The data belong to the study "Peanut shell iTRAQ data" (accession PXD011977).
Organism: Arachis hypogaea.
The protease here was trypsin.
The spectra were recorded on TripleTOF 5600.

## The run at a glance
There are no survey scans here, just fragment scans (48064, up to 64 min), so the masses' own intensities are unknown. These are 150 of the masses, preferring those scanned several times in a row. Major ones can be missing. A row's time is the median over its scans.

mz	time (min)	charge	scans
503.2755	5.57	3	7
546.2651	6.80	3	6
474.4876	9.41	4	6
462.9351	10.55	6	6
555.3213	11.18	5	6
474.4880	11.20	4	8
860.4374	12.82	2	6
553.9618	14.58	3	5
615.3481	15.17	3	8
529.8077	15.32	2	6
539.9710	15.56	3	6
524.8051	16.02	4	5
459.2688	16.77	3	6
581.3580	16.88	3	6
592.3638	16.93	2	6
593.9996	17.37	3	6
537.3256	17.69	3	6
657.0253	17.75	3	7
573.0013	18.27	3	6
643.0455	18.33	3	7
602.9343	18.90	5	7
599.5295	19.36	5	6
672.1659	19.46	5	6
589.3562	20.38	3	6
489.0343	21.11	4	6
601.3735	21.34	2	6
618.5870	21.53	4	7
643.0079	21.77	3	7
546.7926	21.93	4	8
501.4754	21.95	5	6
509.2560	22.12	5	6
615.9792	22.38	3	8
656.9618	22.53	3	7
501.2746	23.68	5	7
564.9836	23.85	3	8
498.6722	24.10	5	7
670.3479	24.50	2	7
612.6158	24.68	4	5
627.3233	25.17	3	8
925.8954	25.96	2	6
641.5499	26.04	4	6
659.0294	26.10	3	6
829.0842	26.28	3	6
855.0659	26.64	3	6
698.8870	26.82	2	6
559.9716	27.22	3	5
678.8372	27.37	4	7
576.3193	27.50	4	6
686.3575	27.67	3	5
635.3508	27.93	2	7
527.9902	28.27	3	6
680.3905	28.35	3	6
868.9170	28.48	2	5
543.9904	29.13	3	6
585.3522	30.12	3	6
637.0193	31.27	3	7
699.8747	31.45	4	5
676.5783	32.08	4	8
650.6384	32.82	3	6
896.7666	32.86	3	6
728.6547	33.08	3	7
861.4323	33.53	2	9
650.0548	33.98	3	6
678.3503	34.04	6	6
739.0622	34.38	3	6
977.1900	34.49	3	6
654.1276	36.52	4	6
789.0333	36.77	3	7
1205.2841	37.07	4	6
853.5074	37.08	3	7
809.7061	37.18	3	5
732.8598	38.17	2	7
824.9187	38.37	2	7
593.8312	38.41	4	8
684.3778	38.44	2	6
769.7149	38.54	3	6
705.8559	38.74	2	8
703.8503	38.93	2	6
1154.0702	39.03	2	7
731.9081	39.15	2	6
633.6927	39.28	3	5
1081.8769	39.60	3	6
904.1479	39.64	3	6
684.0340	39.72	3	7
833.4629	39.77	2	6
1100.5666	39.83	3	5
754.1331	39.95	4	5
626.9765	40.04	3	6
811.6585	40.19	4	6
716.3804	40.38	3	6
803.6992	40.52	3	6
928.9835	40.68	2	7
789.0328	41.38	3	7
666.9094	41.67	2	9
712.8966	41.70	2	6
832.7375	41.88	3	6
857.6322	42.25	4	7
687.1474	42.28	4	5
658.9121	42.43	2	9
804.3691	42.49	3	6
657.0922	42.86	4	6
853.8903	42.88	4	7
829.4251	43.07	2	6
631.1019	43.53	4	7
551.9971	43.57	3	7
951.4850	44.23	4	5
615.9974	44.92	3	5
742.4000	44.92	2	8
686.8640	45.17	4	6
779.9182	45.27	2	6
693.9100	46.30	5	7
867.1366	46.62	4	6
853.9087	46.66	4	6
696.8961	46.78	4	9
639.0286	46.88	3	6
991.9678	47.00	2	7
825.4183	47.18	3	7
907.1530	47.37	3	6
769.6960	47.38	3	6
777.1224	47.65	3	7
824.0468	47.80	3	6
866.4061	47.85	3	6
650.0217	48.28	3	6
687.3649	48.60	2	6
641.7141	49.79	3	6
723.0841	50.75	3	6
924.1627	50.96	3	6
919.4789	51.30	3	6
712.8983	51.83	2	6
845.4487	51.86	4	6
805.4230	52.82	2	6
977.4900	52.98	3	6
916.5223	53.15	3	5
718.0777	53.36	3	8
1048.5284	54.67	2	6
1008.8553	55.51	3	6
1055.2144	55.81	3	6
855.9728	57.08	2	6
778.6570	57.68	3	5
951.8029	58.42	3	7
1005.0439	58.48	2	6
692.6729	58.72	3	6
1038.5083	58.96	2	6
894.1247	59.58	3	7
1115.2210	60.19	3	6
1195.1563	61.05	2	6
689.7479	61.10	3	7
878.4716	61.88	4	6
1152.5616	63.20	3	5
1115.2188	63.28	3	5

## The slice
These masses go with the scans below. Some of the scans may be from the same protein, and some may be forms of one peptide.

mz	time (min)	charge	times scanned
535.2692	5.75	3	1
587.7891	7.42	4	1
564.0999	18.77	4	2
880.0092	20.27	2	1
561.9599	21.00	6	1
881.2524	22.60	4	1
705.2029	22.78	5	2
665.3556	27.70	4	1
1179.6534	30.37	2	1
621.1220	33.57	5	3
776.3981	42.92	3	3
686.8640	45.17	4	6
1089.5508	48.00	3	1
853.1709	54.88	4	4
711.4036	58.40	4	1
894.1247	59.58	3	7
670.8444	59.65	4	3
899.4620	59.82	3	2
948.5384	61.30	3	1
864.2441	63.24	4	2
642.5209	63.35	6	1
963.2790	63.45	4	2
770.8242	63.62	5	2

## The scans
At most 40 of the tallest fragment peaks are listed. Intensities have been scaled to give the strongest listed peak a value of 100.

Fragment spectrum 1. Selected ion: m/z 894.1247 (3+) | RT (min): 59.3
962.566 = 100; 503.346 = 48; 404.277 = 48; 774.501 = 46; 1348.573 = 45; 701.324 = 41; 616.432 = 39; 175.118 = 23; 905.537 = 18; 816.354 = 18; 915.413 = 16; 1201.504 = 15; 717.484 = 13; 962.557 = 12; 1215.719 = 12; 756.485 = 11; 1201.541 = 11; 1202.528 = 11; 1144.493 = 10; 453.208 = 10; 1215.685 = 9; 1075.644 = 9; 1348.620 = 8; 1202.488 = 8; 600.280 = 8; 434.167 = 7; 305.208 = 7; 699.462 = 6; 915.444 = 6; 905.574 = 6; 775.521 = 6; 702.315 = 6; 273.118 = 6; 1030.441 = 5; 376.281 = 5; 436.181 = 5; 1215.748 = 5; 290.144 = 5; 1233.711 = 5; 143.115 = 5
Match: (itraq8)-VVITGMGLASVFGNDVDTFYDR, near certain, 99%
Annotated peaks:
| m/z | ion |
|---|---|
| 175.118 | y1 |
| 273.118 | y2-NH3 |
| 290.144 | y2 |
| 376.281 | a1 |
| 404.277 | b1 |
| 434.167 | int FGND |
| 436.181 | y3-NH3 |
| 453.208 | y3 |
| 503.346 | b2 |
| 600.280 | y4 |
| 616.432 | b3 |
| 699.462 | b4-H2O |
| 701.324 | y5 |
| 717.484 | b4 |
| 756.485 | b5-H2O |
| 774.501 | b5 |
| 816.354 | y6 |
| 905.537 | b6 |
| 915.413 | y7 |
| 962.566 | b7 |
| 1030.441 | y8 |
| 1075.644 | b8 |
| 1144.493 | y9 |
| 1201.504 | y10 |
| 1215.719 | b10-H2O |
| 1233.711 | b10 |
| 1348.573 | y11 |

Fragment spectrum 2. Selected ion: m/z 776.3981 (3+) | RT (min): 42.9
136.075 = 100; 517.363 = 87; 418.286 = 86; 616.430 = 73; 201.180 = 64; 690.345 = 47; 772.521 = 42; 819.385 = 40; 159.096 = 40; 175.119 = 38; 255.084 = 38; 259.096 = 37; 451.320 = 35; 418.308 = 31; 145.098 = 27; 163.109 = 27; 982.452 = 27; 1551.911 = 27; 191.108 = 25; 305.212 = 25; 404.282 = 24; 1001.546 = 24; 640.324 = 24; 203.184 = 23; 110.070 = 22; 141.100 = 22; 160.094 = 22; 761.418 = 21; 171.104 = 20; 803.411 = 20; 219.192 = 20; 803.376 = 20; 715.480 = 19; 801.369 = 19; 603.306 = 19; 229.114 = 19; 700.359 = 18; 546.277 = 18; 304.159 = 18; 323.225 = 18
Match: (itraq8)-IVVVGIDESEYESGNWAR, near certain, 98%
Annotated peaks:
| m/z | ion |
|---|---|
| 136.075 | imm. Y |
| 175.119 | y1 |
| 305.212 | intact tag |
| 517.363 | b2 |
| 546.277 | y4 |
| 603.306 | y5 |
| 616.430 | b3 |
| 690.345 | y6 |
| 772.521 | b5 |
| 801.369 | y7-H2O |
| 819.385 | y7 |
| 982.452 | y8 |

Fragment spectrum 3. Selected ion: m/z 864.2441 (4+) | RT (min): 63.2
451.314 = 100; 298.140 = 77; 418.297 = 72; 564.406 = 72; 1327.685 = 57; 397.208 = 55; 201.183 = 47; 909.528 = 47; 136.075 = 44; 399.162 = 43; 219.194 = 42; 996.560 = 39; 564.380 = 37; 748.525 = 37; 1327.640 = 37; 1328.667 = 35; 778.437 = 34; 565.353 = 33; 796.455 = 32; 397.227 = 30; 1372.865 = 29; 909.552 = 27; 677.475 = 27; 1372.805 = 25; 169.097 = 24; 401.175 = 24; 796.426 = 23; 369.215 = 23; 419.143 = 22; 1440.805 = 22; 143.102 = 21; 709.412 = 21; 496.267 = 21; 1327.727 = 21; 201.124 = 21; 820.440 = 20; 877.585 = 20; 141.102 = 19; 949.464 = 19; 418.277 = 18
Match: (itraq8)-LFGSSISSEDLISVSGVVPAEVVEAILK(itraq8), very likely, 90%
Annotated peaks:
| m/z | ion |
|---|---|
| 298.140 | int PAE |
| 397.208 | int VPAE |
| 418.297 | b1 |
| 451.314 | y1 |
| 564.406 | y2 |
| 677.475 | y3 |
| 709.412 | b4 |
| 748.525 | y4 |
| 778.437 | b5-H2O |
| 796.455 | b5 |
| 909.528 | b6 |
| 996.560 | b7 |
| 1327.685 | b10 |

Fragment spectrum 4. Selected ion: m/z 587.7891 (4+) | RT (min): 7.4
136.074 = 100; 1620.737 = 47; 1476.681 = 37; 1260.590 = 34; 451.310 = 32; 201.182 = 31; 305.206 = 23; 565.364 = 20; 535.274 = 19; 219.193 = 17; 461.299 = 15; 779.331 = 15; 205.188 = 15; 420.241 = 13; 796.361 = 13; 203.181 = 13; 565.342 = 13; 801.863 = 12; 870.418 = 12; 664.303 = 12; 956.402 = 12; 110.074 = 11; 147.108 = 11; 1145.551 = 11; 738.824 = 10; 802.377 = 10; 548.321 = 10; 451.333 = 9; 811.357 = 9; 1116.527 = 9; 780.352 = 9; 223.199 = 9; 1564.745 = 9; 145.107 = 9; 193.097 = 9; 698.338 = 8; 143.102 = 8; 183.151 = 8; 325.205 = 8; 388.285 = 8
Match: (itraq8)-DDEDRPIDTDSGYNK(itraq8), toss-up, 50% or (itraq8)-DDEDRPLDTDSGYNK(itraq8), toss-up, 50%
Annotated peaks (top candidate):
| m/z | ion |
|---|---|
| 136.074 | imm. Y |
| 420.241 | b1 |
| 451.310 | y1 |
| 535.274 | b2 |
| 565.364 | y2 |
| 664.303 | b3 |
| 779.331 | b4 |
| 801.863 | b12-H2O²⁺ |
| 1260.590 | b8 |
| 1476.681 | b10 |
| 1620.737 | b12 |

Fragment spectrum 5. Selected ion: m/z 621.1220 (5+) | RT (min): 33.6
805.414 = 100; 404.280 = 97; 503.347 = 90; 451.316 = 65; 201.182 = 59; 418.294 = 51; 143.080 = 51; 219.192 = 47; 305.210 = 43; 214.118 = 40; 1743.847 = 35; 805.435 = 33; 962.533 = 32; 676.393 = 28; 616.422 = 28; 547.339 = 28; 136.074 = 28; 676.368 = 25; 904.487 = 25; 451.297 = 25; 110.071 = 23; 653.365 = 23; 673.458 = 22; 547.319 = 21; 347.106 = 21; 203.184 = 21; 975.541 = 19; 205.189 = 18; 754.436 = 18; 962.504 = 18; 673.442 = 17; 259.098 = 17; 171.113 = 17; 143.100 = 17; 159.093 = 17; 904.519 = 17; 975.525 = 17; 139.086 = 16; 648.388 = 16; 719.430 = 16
Match: (itraq8)-IEEEVAAAAAVGSGGFAFHEHHEK(itraq8), very likely, 90%
Annotated peaks:
| m/z | ion |
|---|---|
| 110.071 | imm. H |
| 214.118 | int AAA |
| 305.210 | intact tag |
| 418.294 | b1 |
| 451.316 | y1 |
| 547.339 | b2 |
| 648.388 | a3 |
| 676.368 | b3 |
| 805.414 | b4 |
| 904.487 | b5 |
| 975.525 | b6 |
| 1743.847 | y13 |

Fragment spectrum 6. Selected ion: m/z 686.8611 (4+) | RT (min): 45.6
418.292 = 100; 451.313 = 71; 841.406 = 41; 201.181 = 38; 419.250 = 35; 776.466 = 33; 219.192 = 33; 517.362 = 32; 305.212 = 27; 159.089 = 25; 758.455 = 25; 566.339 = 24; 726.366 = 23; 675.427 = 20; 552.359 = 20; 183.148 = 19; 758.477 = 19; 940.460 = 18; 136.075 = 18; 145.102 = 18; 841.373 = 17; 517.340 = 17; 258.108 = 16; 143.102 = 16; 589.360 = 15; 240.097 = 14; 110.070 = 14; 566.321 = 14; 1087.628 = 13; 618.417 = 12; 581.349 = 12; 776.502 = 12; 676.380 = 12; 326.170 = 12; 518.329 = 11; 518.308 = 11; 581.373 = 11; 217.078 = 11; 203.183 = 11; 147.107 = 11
Match: (itraq8)-IVTGTLESLSEQELVDC(cam)DK(itraq8), near certain, 99%
Annotated peaks:
| m/z | ion |
|---|---|
| 217.078 | int ES |
| 240.097 | int EQ-H2O |
| 258.108 | int EQ |
| 418.292 | b1 |
| 451.313 | y1 |
| 517.362 | b2 |
| 566.339 | y2 |
| 675.427 | b4 |
| 726.366 | y3 |
| 776.466 | b5 |
| 940.460 | y5 |
| 1087.628 | b8-H2O |

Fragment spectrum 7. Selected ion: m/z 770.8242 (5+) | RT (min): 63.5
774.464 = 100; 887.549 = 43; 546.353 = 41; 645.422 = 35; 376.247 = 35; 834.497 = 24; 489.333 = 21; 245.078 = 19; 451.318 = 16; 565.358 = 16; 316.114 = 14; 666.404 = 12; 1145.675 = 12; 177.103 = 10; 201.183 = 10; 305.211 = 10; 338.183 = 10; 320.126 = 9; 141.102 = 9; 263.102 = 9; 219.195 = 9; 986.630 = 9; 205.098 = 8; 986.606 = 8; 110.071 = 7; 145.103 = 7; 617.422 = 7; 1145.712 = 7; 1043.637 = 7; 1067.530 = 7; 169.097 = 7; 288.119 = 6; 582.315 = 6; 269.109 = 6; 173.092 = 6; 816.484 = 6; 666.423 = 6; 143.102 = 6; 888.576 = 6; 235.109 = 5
Match: (itraq8)-AIGVELVGFDEAIATADFISLHMPLTPATNK(itraq8), very likely, 90%
Annotated peaks:
| m/z | ion |
|---|---|
| 110.071 | imm. H |
| 141.102 | int PA-CO |
| 169.097 | int PA |
| 173.092 | int AT |
| 177.103 | int GF-CO |
| 205.098 | int GF |
| 235.109 | int FD-CO |
| 245.078 | int DE |
| 263.102 | int FD |
| 288.119 | int TAD |
| 305.211 | intact tag |
| 316.114 | int DEA |
| 338.183 | int SLH |
| 376.247 | b1 |
| 451.318 | y1 |
| 489.333 | b2 |
| 546.353 | b3 |
| 565.358 | y2 |
| 645.422 | b4 |
| 666.404 | y3 |
| 774.464 | b5 |
| 816.484 | y5-H2O |
| 834.497 | y5 |
| 887.549 | b6 |
| 1043.637 | b8 |
| 1145.675 | y8 |

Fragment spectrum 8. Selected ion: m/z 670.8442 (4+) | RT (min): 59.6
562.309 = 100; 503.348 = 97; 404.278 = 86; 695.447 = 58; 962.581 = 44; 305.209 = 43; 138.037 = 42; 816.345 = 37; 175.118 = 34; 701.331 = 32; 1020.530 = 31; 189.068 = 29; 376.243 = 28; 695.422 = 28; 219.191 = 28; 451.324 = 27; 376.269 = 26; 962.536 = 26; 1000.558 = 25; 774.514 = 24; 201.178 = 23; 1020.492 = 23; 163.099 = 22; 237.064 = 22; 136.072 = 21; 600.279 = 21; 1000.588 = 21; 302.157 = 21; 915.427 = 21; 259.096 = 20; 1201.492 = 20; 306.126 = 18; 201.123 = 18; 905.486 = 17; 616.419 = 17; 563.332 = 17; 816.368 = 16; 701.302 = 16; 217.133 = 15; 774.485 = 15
The same neutral mass as scan 1, in a different charge state and at about the same time. The peaks in common include that scan's b5, b7, y1, y4, y5, y6, y7 and y10.
Match: (itraq8)-VVITGMGLASVFGNDVDTFYDR, very likely, 90%
Annotated peaks:
| m/z | ion |
|---|---|
| 175.118 | y1 |
| 404.278 | b1 |
| 503.348 | b2 |
| 600.279 | y4 |
| 701.331 | y5 |
| 774.514 | b5 |
| 816.345 | y6 |
| 915.427 | y7 |
| 962.581 | b7 |
| 1201.492 | y10 |

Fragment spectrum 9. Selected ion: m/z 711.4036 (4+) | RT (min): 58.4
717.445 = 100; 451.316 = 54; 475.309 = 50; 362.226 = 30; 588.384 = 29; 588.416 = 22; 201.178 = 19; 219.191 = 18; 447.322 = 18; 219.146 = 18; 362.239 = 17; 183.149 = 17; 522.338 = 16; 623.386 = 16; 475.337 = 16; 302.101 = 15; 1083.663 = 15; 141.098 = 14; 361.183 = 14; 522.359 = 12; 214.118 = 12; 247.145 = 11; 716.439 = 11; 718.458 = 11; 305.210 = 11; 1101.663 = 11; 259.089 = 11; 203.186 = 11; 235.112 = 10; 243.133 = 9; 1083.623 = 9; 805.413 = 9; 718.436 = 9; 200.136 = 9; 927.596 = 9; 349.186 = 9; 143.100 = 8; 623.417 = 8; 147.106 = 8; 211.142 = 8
Match: (itraq8)-GLIEPISSVFVNLVNADFTAK(itraq8), very likely, 90%
Annotated peaks:
| m/z | ion |
|---|---|
| 362.239 | b1 |
| 447.322 | a2 |
| 451.316 | y1 |
| 475.309 | b2 |
| 522.359 | y2 |
| 588.416 | b3 |
| 623.417 | y3 |
| 717.445 | b4 |
| 927.596 | b6 |
| 1083.623 | b8-H2O |
| 1101.663 | b8 |

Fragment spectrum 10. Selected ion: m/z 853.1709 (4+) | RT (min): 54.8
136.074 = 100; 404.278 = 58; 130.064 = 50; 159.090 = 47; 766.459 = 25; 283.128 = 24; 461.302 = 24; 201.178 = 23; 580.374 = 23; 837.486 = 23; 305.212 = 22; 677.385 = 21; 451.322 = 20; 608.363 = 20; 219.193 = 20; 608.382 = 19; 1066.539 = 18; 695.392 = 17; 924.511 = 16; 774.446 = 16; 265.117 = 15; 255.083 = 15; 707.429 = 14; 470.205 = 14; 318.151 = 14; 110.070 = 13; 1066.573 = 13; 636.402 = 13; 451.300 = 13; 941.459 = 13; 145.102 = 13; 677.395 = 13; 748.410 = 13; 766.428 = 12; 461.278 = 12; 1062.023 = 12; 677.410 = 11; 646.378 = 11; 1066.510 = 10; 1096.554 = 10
Match: no confident match

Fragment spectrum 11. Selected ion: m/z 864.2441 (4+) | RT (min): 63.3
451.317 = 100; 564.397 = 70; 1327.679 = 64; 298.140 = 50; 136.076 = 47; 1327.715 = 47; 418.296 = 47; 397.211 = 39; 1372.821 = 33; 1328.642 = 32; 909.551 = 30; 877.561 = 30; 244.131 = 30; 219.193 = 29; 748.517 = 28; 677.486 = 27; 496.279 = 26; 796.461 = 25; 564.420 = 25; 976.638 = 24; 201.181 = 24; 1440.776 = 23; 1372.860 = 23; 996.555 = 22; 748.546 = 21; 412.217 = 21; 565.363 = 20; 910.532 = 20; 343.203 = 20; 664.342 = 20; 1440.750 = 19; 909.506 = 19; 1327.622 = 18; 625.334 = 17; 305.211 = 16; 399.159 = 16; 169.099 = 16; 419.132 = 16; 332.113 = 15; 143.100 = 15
The same precursor as scan 3 and at about the same time. Recurring here: that scan's b1, b5, b7, b10, y1, y2, y3 and y4.
Match: (itraq8)-LFGSSISSEDLISVSGVVPAEVVEAILK(itraq8), near certain, 99%
Annotated peaks:
| m/z | ion |
|---|---|
| 298.140 | int PAE |
| 305.211 | intact tag |
| 418.296 | b1 |
| 451.317 | y1 |
| 496.279 | int PAEVV |
| 564.397 | y2 |
| 565.363 | b2 |
| 677.486 | y3 |
| 748.517 | y4 |
| 796.461 | b5 |
| 877.561 | y5 |
| 909.551 | b6 |
| 976.638 | y6 |
| 996.555 | b7 |
| 1327.679 | b10 |
| 1372.821 | y10 |
| 1440.750 | b11 |

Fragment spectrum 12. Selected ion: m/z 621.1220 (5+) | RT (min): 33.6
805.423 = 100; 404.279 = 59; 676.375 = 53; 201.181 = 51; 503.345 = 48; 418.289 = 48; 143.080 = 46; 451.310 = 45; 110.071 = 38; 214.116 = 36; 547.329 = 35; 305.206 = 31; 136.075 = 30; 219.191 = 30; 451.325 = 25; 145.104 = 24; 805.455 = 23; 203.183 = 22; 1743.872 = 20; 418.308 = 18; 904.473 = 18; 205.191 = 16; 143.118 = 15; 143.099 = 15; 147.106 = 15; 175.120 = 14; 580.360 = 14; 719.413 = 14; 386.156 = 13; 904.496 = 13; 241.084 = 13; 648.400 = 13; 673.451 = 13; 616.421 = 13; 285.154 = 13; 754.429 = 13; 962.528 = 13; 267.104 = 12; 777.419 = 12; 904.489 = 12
Same precursor as scan 5 and at about the same time. The peaks in common include that scan's b1, b2, b3, b4, b5, y1 and y13.
Match: (itraq8)-IEEEVAAAAAVGSGGFAFHEHHEK(itraq8), very likely, 90%
Annotated peaks:
| m/z | ion |
|---|---|
| 110.071 | imm. H |
| 214.116 | int AAA |
| 285.154 | int AAAA |
| 418.289 | b1 |
| 451.325 | y1 |
| 547.329 | b2 |
| 580.360 | y2 |
| 676.375 | b3 |
| 805.423 | b4 |
| 904.496 | b5 |
| 1743.872 | y13 |

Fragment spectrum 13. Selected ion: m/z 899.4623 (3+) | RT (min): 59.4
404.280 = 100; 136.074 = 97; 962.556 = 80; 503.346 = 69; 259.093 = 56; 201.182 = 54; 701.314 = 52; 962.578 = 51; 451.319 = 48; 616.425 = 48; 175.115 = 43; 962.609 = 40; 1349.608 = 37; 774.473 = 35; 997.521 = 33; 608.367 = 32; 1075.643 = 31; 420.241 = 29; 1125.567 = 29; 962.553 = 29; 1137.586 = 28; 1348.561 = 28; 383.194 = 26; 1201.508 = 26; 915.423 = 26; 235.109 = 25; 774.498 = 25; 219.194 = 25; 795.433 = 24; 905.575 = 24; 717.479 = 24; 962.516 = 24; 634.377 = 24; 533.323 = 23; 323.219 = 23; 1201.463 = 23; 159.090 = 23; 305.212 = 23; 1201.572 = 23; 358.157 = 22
Compared with scan 1, the neutral mass is about 16.01 Da heavier. The peaks in common include scan 1's b3, b4, b5, y1, y5, y7, y10 and y11.
Match: (itraq8)-VVITGM(ox)GLASVFGNDVDTFYDR, very likely, 90%
Annotated peaks:
| m/z | ion |
|---|---|
| 136.074 | imm. Y |
| 175.115 | y1 |
| 305.212 | intact tag |
| 404.280 | b1 |
| 503.346 | b2 |
| 616.425 | b3 |
| 701.314 | y5 |
| 717.479 | b4 |
| 774.498 | b5 |
| 915.423 | y7 |
| 1201.508 | y10 |
| 1348.561 | y11 |

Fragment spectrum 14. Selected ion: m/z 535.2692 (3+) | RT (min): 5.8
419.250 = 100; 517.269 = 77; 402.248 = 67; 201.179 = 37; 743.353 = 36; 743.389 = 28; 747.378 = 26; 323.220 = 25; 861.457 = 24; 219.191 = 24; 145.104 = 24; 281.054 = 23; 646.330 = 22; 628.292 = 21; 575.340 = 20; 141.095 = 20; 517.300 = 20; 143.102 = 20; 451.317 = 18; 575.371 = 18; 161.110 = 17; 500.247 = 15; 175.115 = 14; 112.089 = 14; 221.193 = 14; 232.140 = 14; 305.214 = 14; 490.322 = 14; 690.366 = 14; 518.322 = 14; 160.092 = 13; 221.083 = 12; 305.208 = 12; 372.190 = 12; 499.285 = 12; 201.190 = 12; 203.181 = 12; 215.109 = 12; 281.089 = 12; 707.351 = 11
Match: (itraq8)-NVGN(deam)GNPEN(deam)GIGR, near certain, 99%
Annotated peaks:
| m/z | ion |
|---|---|
| 175.115 | y1 |
| 215.109 | y2-NH3 |
| 232.140 | y2 |
| 305.208 | intact tag |
| 372.190 | y7²⁺ |
| 402.248 | y4 |
| 419.250 | b1 |
| 490.322 | a2 |
| 500.247 | y5-NH3 |
| 517.269 | y5 |
| 518.322 | b2 |
| 575.340 | b3 |
| 628.292 | y6-H2O |
| 690.366 | b4 |
| 743.353 | y7 |
| 747.378 | b5 |

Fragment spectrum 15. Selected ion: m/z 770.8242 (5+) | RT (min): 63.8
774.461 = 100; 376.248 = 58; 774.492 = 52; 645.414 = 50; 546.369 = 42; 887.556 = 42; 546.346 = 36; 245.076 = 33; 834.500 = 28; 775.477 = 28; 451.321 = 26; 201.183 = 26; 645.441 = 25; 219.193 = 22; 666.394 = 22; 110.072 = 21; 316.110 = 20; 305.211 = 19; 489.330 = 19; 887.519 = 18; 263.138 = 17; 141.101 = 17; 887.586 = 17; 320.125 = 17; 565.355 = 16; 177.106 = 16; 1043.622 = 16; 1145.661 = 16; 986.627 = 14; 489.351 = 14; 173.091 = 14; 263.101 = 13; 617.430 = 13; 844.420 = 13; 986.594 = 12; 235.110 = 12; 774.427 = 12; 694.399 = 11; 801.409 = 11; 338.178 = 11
The same precursor as scan 7 and at about the same time. The peaks in common include scan 7's b5, b6, b8, y1, y2, y3, y5 and y8.
Match: (itraq8)-AIGVELVGFDEAIATADFISLHMPLTPATNK(itraq8), very likely, 90%
Annotated peaks:
| m/z | ion |
|---|---|
| 110.072 | imm. H |
| 173.091 | int AT |
| 245.076 | int DE |
| 263.101 | int FD |
| 305.211 | intact tag |
| 316.110 | int DEA |
| 338.178 | int SLH |
| 376.248 | b1 |
| 451.321 | y1 |
| 489.330 | b2 |
| 546.346 | b3 |
| 565.355 | y2 |
| 645.414 | b4 |
| 666.394 | y3 |
| 774.461 | b5 |
| 834.500 | y5 |
| 887.556 | b6 |
| 986.627 | b7 |
| 1043.622 | b8 |
| 1145.661 | y8 |

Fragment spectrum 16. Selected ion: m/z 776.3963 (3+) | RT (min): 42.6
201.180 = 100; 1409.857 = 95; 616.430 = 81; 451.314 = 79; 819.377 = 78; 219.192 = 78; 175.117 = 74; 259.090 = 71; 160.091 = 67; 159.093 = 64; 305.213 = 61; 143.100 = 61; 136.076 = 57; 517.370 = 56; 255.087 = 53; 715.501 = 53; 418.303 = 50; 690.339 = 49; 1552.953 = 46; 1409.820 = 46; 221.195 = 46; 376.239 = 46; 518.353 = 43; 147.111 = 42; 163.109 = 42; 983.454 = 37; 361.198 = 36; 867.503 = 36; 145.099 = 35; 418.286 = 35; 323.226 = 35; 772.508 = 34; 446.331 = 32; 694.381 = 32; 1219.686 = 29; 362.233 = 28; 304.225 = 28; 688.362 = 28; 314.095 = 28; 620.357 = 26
The same precursor as scan 2 and at about the same time. The peaks in common include that scan's b2, b3, b5, y1, y6 and y7.
Match: (itraq8)-IVVVGIDESEYESGNWAR, very likely, 90%
Annotated peaks:
| m/z | ion |
|---|---|
| 136.076 | imm. Y |
| 159.093 | imm. W |
| 175.117 | y1 |
| 305.213 | intact tag |
| 418.303 | b1 |
| 517.370 | b2 |
| 616.430 | b3 |
| 690.339 | y6 |
| 715.501 | b4 |
| 772.508 | b5 |
| 819.377 | y7 |

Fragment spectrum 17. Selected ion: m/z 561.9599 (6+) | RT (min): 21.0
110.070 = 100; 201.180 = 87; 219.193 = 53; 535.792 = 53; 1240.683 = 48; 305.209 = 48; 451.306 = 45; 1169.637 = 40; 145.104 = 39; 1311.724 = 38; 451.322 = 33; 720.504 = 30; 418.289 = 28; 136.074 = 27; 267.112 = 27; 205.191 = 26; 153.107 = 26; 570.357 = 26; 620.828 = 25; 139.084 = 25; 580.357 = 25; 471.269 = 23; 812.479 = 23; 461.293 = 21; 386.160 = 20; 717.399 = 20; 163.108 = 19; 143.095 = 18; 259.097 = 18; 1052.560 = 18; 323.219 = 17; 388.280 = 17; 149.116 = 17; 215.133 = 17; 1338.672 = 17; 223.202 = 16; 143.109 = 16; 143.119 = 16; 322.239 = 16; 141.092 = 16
Relative to scan 5, this peptide measures about 265.14 Da heavier. Recurring here: scan 5's y1. Moved by the same mass: that scan's b2 to 812.479 (b4 here), b5 to 1169.637 (b7 here), b6 to 1240.683 (b8 here).
Match: HK(itraq8)IEEEVAAAAAVGSGGFAFHEHHEK(itraq8), very likely, 90%
Annotated peaks:
| m/z | ion |
|---|---|
| 110.070 | imm. H |
| 305.209 | intact tag |
| 451.322 | y1 |
| 471.269 | b5²⁺ |
| 535.792 | b6²⁺ |
| 570.357 | b2 |
| 580.357 | y2 |
| 812.479 | b4 |
| 1052.560 | b6-H2O |
| 1169.637 | b7 |
| 1240.683 | b8 |
| 1311.724 | b9 |
| 1338.672 | y8 |

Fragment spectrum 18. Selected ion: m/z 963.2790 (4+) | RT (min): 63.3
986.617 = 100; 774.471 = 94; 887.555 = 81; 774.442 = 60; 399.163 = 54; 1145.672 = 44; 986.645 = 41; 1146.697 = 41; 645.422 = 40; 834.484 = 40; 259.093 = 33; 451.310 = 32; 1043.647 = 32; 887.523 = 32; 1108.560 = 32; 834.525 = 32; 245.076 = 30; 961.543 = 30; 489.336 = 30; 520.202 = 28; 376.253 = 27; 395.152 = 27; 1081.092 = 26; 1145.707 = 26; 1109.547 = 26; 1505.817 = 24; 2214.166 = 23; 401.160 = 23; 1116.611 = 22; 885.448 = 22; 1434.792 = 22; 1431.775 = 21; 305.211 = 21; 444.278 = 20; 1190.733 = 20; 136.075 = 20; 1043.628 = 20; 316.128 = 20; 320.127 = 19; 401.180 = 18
Same neutral mass as scan 7, at another charge and at about the same time. Recurring here: that scan's b2, b4, b5, b6, b8, y1, y5 and y8.
Match: (itraq8)-AIGVELVGFDEAIATADFISLHMPLTPATNK(itraq8), very likely, 90%
Annotated peaks:
| m/z | ion |
|---|---|
| 245.076 | int DE |
| 305.211 | intact tag |
| 320.127 | int GFD |
| 376.253 | b1 |
| 451.310 | y1 |
| 489.336 | b2 |
| 645.422 | b4 |
| 774.471 | b5 |
| 834.484 | y5 |
| 887.555 | b6 |
| 986.617 | b7 |
| 1043.647 | b8 |
| 1081.092 | y17²⁺ |
| 1116.611 | y18²⁺ |
| 1145.672 | y8 |
| 1434.792 | b11 |
| 1505.817 | b12 |
| 2214.166 | y18-H2O |

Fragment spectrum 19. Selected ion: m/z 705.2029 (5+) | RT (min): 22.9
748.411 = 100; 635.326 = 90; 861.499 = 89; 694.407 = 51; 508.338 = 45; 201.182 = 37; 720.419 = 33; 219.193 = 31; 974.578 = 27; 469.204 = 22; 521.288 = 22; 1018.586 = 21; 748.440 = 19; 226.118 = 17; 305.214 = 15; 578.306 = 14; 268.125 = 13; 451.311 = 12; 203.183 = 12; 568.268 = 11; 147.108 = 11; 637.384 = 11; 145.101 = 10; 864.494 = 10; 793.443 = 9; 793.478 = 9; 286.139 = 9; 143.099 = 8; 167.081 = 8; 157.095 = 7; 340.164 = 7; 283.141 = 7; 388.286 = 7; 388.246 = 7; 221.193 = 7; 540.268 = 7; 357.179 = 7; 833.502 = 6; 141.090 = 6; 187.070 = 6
Match: (itraq8)-TDGGILLPSTAQTK(itraq8)PQGGEVVAVGEGK(itraq8), very likely, 90%
Annotated peaks:
| m/z | ion |
|---|---|
| 157.095 | int VG |
| 187.070 | int GE |
| 226.118 | int PQ |
| 283.141 | int PQG |
| 286.139 | int PST |
| 305.214 | intact tag |
| 451.311 | y1 |
| 469.204 | int PQGGE |
| 508.338 | y2 |
| 521.288 | b2 |
| 568.268 | int PQGGEV |
| 578.306 | b3 |
| 635.326 | b4 |
| 637.384 | y3 |
| 694.407 | y4 |
| 720.419 | a5 |
| 748.411 | b5 |
| 793.478 | y5 |
| 833.502 | a6 |
| 861.499 | b6 |
| 864.494 | y6 |
| 974.578 | b7 |

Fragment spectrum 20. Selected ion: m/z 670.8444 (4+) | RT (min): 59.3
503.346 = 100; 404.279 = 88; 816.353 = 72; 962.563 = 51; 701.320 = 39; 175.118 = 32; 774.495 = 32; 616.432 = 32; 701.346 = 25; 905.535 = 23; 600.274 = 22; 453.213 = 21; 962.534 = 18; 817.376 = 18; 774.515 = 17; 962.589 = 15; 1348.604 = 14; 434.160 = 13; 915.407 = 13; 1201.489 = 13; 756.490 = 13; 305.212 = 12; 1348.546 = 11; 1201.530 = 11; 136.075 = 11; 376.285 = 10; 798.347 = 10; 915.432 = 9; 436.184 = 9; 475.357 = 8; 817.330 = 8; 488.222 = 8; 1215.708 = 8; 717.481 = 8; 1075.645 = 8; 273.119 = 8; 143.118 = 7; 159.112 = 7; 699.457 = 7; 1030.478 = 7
The same precursor as scan 8 and at about the same time. Recurring here: scan 8's b1, b2, b7, y1, y4, y5, y6 and y7.
Match: (itraq8)-VVITGMGLASVFGNDVDTFYDR, near certain, 99%
Annotated peaks:
| m/z | ion |
|---|---|
| 136.075 | imm. Y |
| 175.118 | y1 |
| 273.119 | y2-NH3 |
| 305.212 | intact tag |
| 376.285 | a1 |
| 404.279 | b1 |
| 436.184 | y3-NH3 |
| 453.213 | y3 |
| 475.357 | a2 |
| 503.346 | b2 |
| 600.274 | y4 |
| 616.432 | b3 |
| 699.457 | b4-H2O |
| 701.320 | y5 |
| 717.481 | b4 |
| 756.490 | b5-H2O |
| 774.495 | b5 |
| 798.347 | y6-H2O |
| 816.353 | y6 |
| 905.535 | b6 |
| 915.432 | y7 |
| 962.563 | b7 |
| 1075.645 | b8 |
| 1201.530 | y10 |
| 1215.708 | b10-H2O |
| 1348.604 | y11 |

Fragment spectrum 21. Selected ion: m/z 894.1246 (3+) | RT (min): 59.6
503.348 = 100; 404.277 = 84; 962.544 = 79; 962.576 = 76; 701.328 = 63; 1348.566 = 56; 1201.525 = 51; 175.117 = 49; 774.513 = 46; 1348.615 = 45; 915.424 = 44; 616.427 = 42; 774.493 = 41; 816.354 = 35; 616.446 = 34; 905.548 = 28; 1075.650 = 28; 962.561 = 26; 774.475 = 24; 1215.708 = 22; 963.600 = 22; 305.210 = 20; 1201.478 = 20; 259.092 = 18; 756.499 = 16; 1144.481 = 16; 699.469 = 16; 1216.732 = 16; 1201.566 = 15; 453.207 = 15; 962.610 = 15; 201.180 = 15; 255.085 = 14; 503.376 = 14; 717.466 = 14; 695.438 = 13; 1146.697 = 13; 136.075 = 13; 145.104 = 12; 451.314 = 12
Same precursor as scan 1 and at about the same time. Recurring here: scan 1's y1, y3, y5, y6, y7, y9, y10 and y11.
Match: (itraq8)-VVITGMGLASVFGNDVDTFYDR, near certain, 99%
Annotated peaks:
| m/z | ion |
|---|---|
| 136.075 | imm. Y |
| 175.117 | y1 |
| 305.210 | intact tag |
| 404.277 | b1 |
| 453.207 | y3 |
| 503.348 | b2 |
| 616.427 | b3 |
| 699.469 | b4-H2O |
| 701.328 | y5 |
| 756.499 | b5-H2O |
| 774.493 | b5 |
| 816.354 | y6 |
| 905.548 | b6 |
| 915.424 | y7 |
| 962.561 | b7 |
| 1075.650 | b8 |
| 1144.481 | y9 |
| 1146.697 | b9 |
| 1201.525 | y10 |
| 1215.708 | b10-H2O |
| 1348.566 | y11 |

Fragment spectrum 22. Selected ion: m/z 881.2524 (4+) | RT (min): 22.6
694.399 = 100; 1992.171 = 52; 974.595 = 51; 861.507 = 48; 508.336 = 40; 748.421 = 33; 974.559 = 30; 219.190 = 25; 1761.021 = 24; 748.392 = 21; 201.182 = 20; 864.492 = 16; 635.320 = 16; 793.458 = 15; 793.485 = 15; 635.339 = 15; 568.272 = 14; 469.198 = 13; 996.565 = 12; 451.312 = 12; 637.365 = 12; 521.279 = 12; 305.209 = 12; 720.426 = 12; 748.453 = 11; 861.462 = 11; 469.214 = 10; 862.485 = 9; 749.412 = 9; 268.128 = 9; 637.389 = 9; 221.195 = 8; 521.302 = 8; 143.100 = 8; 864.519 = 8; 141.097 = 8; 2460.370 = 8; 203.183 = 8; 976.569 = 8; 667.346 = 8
The same neutral mass as scan 19, in a different charge state and at about the same time. Shared peaks include scan 19's b5, b6, b7, y1, y2, y3, y4 and y5.
Match: (itraq8)-TDGGILLPSTAQTK(itraq8)PQGGEVVAVGEGK(itraq8), near certain, 99%
Annotated peaks:
| m/z | ion |
|---|---|
| 451.312 | y1 |
| 508.336 | y2 |
| 521.279 | b2 |
| 635.339 | b4 |
| 637.389 | y3 |
| 694.399 | y4 |
| 720.426 | a5 |
| 748.421 | b5 |
| 793.485 | y5 |
| 861.507 | b6 |
| 864.519 | y6 |
| 974.595 | b7 |
| 996.565 | b14²⁺ |
| 1992.171 | b14 |
| 2460.370 | b19 |

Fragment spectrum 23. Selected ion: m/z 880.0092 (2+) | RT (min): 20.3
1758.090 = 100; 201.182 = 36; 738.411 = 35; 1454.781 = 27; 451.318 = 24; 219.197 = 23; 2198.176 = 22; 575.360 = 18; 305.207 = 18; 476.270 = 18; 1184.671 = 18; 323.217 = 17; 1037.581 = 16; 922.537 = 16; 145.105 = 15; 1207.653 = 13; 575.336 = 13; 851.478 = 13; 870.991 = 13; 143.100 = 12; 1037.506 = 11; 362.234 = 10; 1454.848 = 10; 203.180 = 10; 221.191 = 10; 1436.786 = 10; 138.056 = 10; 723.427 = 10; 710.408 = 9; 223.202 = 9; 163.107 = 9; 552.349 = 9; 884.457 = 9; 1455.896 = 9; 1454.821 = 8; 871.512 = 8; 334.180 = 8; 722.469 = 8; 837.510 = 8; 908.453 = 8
Match: (itraq8)-GNVYLADVATK(itraq8), near certain, 99%
Annotated peaks:
| m/z | ion |
|---|---|
| 362.234 | b1 |
| 451.318 | y1 |
| 476.270 | b2 |
| 575.336 | b3 |
| 710.408 | a4 |
| 722.469 | y4 |
| 738.411 | b4 |
| 837.510 | y5 |
| 851.478 | b5 |
| 871.512 | precursor-NH3²⁺ |
| 922.537 | b6 |
| 1184.671 | y8 |
| 1207.653 | b9 |

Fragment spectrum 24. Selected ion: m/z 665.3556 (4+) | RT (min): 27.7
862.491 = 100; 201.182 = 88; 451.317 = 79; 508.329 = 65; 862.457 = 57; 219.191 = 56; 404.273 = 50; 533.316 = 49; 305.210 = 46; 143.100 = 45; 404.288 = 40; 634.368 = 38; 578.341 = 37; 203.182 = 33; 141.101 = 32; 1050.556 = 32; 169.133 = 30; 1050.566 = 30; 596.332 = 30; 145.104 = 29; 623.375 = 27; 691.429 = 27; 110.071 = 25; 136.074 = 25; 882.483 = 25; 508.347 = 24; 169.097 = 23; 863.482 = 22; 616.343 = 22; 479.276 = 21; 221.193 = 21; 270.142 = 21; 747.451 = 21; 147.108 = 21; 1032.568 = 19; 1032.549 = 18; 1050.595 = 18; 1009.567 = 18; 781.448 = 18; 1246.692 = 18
Match: (itraq8)-VETLDFSGASTPVPATGTDGK(itraq8), near certain, 99%
Annotated peaks:
| m/z | ion |
|---|---|
| 305.210 | intact tag |
| 404.288 | b1 |
| 451.317 | y1 |
| 508.347 | y2 |
| 533.316 | b2 |
| 623.375 | y3 |
| 634.368 | b3 |
| 747.451 | b4 |
| 781.448 | y5 |
| 862.491 | b5 |
| 882.483 | y6 |
| 1009.567 | b6 |
| 1032.568 | y8-H2O |
| 1050.566 | y8 |
| 1246.692 | y10 |

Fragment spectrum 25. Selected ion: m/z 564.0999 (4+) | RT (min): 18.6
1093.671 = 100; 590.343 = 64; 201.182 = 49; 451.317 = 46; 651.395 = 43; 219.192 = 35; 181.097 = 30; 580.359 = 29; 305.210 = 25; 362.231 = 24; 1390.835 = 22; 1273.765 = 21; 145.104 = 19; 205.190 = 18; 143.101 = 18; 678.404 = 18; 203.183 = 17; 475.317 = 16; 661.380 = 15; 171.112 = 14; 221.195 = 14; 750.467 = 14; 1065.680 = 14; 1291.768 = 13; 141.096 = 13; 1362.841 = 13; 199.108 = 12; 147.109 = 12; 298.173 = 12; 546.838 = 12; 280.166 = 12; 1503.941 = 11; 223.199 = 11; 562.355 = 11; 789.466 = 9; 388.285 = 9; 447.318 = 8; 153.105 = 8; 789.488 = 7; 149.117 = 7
Match: (itraq8)-GLDAK(itraq8)PTVLVAEK(itraq8), near certain, 99%
Annotated peaks:
| m/z | ion |
|---|---|
| 171.112 | int VA |
| 181.097 | int PT-H2O |
| 199.108 | int PT |
| 280.166 | int PTV-H2O |
| 298.173 | int PTV |
| 305.210 | intact tag |
| 362.231 | b1 |
| 447.318 | a2 |
| 451.317 | y1 |
| 475.317 | b2 |
| 562.355 | a3 |
| 580.359 | y2 |
| 590.343 | b3 |
| 651.395 | y3 |
| 661.380 | b4 |
| 750.467 | y4 |
| 1065.680 | a5 |
| 1093.671 | b5 |
| 1273.765 | b7-H2O |
| 1291.768 | b7 |
| 1390.835 | b8 |
| 1503.941 | b9 |

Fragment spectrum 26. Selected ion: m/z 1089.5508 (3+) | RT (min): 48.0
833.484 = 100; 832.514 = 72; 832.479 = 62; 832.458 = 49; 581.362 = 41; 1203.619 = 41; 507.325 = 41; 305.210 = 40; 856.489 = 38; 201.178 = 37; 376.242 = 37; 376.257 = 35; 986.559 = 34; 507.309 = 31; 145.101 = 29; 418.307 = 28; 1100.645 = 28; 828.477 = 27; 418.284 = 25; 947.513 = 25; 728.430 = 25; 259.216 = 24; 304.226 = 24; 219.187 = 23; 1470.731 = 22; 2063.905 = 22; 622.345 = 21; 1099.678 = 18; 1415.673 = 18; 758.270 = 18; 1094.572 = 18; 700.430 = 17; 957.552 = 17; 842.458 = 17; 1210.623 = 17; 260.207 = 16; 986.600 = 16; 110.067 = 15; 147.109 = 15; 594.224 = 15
Match: unassigned

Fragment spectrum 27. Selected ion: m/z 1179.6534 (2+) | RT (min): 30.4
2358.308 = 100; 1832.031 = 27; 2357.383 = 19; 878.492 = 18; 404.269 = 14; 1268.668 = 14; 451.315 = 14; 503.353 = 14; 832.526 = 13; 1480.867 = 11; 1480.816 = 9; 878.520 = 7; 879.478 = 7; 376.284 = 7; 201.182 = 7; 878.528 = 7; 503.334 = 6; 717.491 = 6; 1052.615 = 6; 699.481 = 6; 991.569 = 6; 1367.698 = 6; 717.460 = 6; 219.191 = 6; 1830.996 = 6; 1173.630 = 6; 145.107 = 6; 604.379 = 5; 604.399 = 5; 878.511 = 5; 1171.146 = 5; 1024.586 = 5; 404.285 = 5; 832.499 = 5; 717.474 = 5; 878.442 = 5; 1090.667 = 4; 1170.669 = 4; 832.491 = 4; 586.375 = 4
Match: (itraq8)-VVTIDGYTDVLPSNEK(itraq8), near certain, 99%
Annotated peaks:
| m/z | ion |
|---|---|
| 376.284 | a1 |
| 404.285 | b1 |
| 451.315 | y1 |
| 503.353 | b2 |
| 586.375 | b3-H2O |
| 604.399 | b3 |
| 699.481 | b4-H2O |
| 717.474 | b4 |
| 832.499 | b5 |
| 878.492 | y5 |
| 991.569 | y6 |
| 1170.669 | precursor-H2O²⁺ |
| 1171.146 | precursor-NH3²⁺ |
| 1268.668 | b9 |
| 1480.816 | b11 |
| 2358.308 | precursor |

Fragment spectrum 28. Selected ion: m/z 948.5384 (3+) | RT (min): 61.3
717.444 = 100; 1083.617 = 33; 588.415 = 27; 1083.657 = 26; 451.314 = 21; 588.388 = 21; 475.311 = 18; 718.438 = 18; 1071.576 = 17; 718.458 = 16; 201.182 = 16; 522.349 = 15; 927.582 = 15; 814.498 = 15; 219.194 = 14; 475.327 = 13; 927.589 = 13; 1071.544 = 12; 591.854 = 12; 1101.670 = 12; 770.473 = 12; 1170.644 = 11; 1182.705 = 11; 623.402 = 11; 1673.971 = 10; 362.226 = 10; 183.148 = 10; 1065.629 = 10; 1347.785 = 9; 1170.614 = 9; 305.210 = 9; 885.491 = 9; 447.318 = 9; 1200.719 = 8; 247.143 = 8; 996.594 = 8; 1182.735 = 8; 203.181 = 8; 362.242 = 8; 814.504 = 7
Relative to scan 9, the neutral mass is about 1.01 Da heavier. Recurring here: scan 9's b2, b4, b6, y1, y2 and y3.
Match: (itraq8)-GLIEPISSVFVNLVN(deam)ADFTAK(itraq8), very likely, 90%
Annotated peaks:
| m/z | ion |
|---|---|
| 247.143 | int VF |
| 447.318 | a2 |
| 451.314 | y1 |
| 475.311 | b2 |
| 522.349 | y2 |
| 623.402 | y3 |
| 717.444 | b4 |
| 770.473 | y4 |
| 814.498 | b5 |
| 885.491 | y5 |
| 927.582 | b6 |
| 996.594 | b7-H2O |
| 1071.576 | y7 |
| 1083.617 | b8-H2O |
| 1170.644 | y8 |
| 1182.705 | b9-H2O |
| 1200.719 | b9 |
| 1347.785 | b10 |
| 1673.971 | b13 |

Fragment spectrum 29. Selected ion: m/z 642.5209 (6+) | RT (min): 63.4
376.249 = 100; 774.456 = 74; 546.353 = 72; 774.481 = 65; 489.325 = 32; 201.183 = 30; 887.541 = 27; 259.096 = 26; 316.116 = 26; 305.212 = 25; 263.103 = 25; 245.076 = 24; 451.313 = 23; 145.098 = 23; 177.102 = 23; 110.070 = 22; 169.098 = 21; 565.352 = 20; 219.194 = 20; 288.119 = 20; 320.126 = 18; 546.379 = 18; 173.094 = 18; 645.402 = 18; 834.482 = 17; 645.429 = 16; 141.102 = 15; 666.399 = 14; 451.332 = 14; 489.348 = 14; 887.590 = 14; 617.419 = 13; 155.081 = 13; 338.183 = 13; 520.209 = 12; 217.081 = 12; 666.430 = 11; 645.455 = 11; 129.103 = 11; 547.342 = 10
The same neutral mass as scan 7, in a different charge state and at about the same time. The peaks in common include scan 7's b3, b4, b5, b6, y1, y2, y3 and y5.
Match: (itraq8)-AIGVELVGFDEAIATADFISLHMPLTPATNK(itraq8), very likely, 90%
Annotated peaks:
| m/z | ion |
|---|---|
| 110.070 | imm. H |
| 217.081 | int DE-CO |
| 245.076 | int DE |
| 376.249 | b1 |
| 451.313 | y1 |
| 489.325 | b2 |
| 546.353 | b3 |
| 547.342 | y2-H2O |
| 565.352 | y2 |
| 617.419 | a4 |
| 645.429 | b4 |
| 666.399 | y3 |
| 774.456 | b5 |
| 834.482 | y5 |
| 887.541 | b6 |

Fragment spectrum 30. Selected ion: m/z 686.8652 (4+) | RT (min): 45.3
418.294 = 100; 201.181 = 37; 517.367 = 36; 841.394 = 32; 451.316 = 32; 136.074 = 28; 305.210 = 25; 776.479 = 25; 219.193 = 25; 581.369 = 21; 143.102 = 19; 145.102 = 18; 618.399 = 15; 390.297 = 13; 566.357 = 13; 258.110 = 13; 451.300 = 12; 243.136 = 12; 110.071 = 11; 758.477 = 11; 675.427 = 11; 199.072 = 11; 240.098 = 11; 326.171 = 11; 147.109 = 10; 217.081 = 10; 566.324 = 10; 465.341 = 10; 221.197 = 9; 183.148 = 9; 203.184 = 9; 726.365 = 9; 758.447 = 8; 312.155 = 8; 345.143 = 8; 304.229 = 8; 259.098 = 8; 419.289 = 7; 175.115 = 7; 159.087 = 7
The same precursor as scan 6 and at about the same time. The peaks in common include that scan's b1, b2, b4, b5, y1 and y3.
Match: (itraq8)-IVTGTLESLSEQELVDC(cam)DK(itraq8), very likely, 90%
Annotated peaks:
| m/z | ion |
|---|---|
| 305.210 | intact tag |
| 390.297 | a1 |
| 418.294 | b1 |
| 451.316 | y1 |
| 517.367 | b2 |
| 618.399 | b3 |
| 675.427 | b4 |
| 726.365 | y3 |
| 758.477 | b5-H2O |
| 776.479 | b5 |
| 841.394 | y4 |

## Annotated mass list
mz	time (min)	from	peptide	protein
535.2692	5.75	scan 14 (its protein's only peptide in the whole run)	(itraq8)-NVGN(deam)GNPEN(deam)GIGR	TF-B3 domain-containing protein (A0A444YWJ8) (rests on one peptide)
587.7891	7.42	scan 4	(itraq8)-DDEDRPIDTDSGYNK(itraq8) (I or L uncertain)	Abscisic stress-ripening protein (A0A444XUG3)
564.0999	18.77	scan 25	(itraq8)-GLDAK(itraq8)PTVLVAEK(itraq8)	D-3-phosphoglycerate dehydrogenase (A0A444XV99)
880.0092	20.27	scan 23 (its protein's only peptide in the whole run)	(itraq8)-GNVYLADVATK(itraq8)	Mitochondrial outer membrane protein porin (A0A445D9G4) (rests on one peptide)
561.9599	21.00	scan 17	HK(itraq8)IEEEVAAAAAVGSGGFAFHEHHEK(itraq8)	Abscisic stress-ripening protein (A0A444XUG3)
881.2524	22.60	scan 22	(itraq8)-TDGGILLPSTAQTK(itraq8)PQGGEVVAVGEGK(itraq8)	20 kDa chaperonin, chloroplastic (A0A445DND4)
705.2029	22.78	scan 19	(itraq8)-TDGGILLPSTAQTK(itraq8)PQGGEVVAVGEGK(itraq8)	20 kDa chaperonin, chloroplastic (A0A445DND4)
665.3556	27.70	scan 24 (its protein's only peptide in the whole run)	(itraq8)-VETLDFSGASTPVPATGTDGK(itraq8)	AT-hook motif nuclear-localized protein (A0A444XQ01) (rests on one peptide)
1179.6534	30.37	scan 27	(itraq8)-VVTIDGYTDVLPSNEK(itraq8)	Cysteine proteinase (A0A445CC66)
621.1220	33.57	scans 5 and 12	(itraq8)-IEEEVAAAAAVGSGGFAFHEHHEK(itraq8)	Abscisic stress-ripening protein (A0A444XUG3)
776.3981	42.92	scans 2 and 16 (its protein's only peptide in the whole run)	(itraq8)-IVVVGIDESEYESGNWAR	Metal transporter Nramp3 (A0A445AQV5) (rests on one peptide)
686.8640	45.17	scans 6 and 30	(itraq8)-IVTGTLESLSEQELVDC(cam)DK(itraq8)	Cysteine proteinase (A0A445CC66)
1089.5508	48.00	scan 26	unassigned	-
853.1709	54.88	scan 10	unassigned	-
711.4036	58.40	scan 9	(itraq8)-GLIEPISSVFVNLVNADFTAK(itraq8)	D-3-phosphoglycerate dehydrogenase (A0A444XV99)
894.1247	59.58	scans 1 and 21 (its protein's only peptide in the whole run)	(itraq8)-VVITGMGLASVFGNDVDTFYDR	3-oxoacyl-[acyl-carrier-protein] synthase I, chloroplastic (A0A445DMI3) (rests on one peptide)
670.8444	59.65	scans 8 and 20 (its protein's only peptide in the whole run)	(itraq8)-VVITGMGLASVFGNDVDTFYDR	3-oxoacyl-[acyl-carrier-protein] synthase I, chloroplastic (A0A445DMI3) (rests on one peptide)
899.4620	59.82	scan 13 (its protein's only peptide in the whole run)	(itraq8)-VVITGM(ox)GLASVFGNDVDTFYDR	3-oxoacyl-[acyl-carrier-protein] synthase I, chloroplastic (A0A445DMI3) (rests on one peptide)
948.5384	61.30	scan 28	(itraq8)-GLIEPISSVFVNLVN(deam)ADFTAK(itraq8)	D-3-phosphoglycerate dehydrogenase (A0A444XV99)
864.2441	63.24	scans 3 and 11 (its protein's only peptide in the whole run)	(itraq8)-LFGSSISSEDLISVSGVVPAEVVEAILK(itraq8)	AAA+ ATPase domain-containing protein (A0A445CA11) (rests on one peptide)
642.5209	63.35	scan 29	(itraq8)-AIGVELVGFDEAIATADFISLHMPLTPATNK(itraq8)	D-3-phosphoglycerate dehydrogenase (A0A444XV99)
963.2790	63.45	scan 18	(itraq8)-AIGVELVGFDEAIATADFISLHMPLTPATNK(itraq8)	D-3-phosphoglycerate dehydrogenase (A0A444XV99)
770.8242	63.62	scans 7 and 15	(itraq8)-AIGVELVGFDEAIATADFISLHMPLTPATNK(itraq8)	D-3-phosphoglycerate dehydrogenase (A0A444XV99)

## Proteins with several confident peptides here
- Scans 4, 5, 12 and 17: 3 peptides of Abscisic stress-ripening protein (Ahy_B09g099345, A0A444XUG3). These scans cover residues 16-30 and 178-203 of its 223 residues.
- Scans 6, 27 and 30: 2 peptides of Cysteine proteinase (Ahy_A07g034559, A0A445CC66). These scans cover residues 177-195 and 243-258 of its 454 residues.
- Scans 7, 9, 15, 18, 25, 28 and 29: 3 peptides of D-3-phosphoglycerate dehydrogenase (Ahy_B09g099960, A0A444XV99). These scans cover residues 53-65, 236-266 and 433-453 of its 599 residues.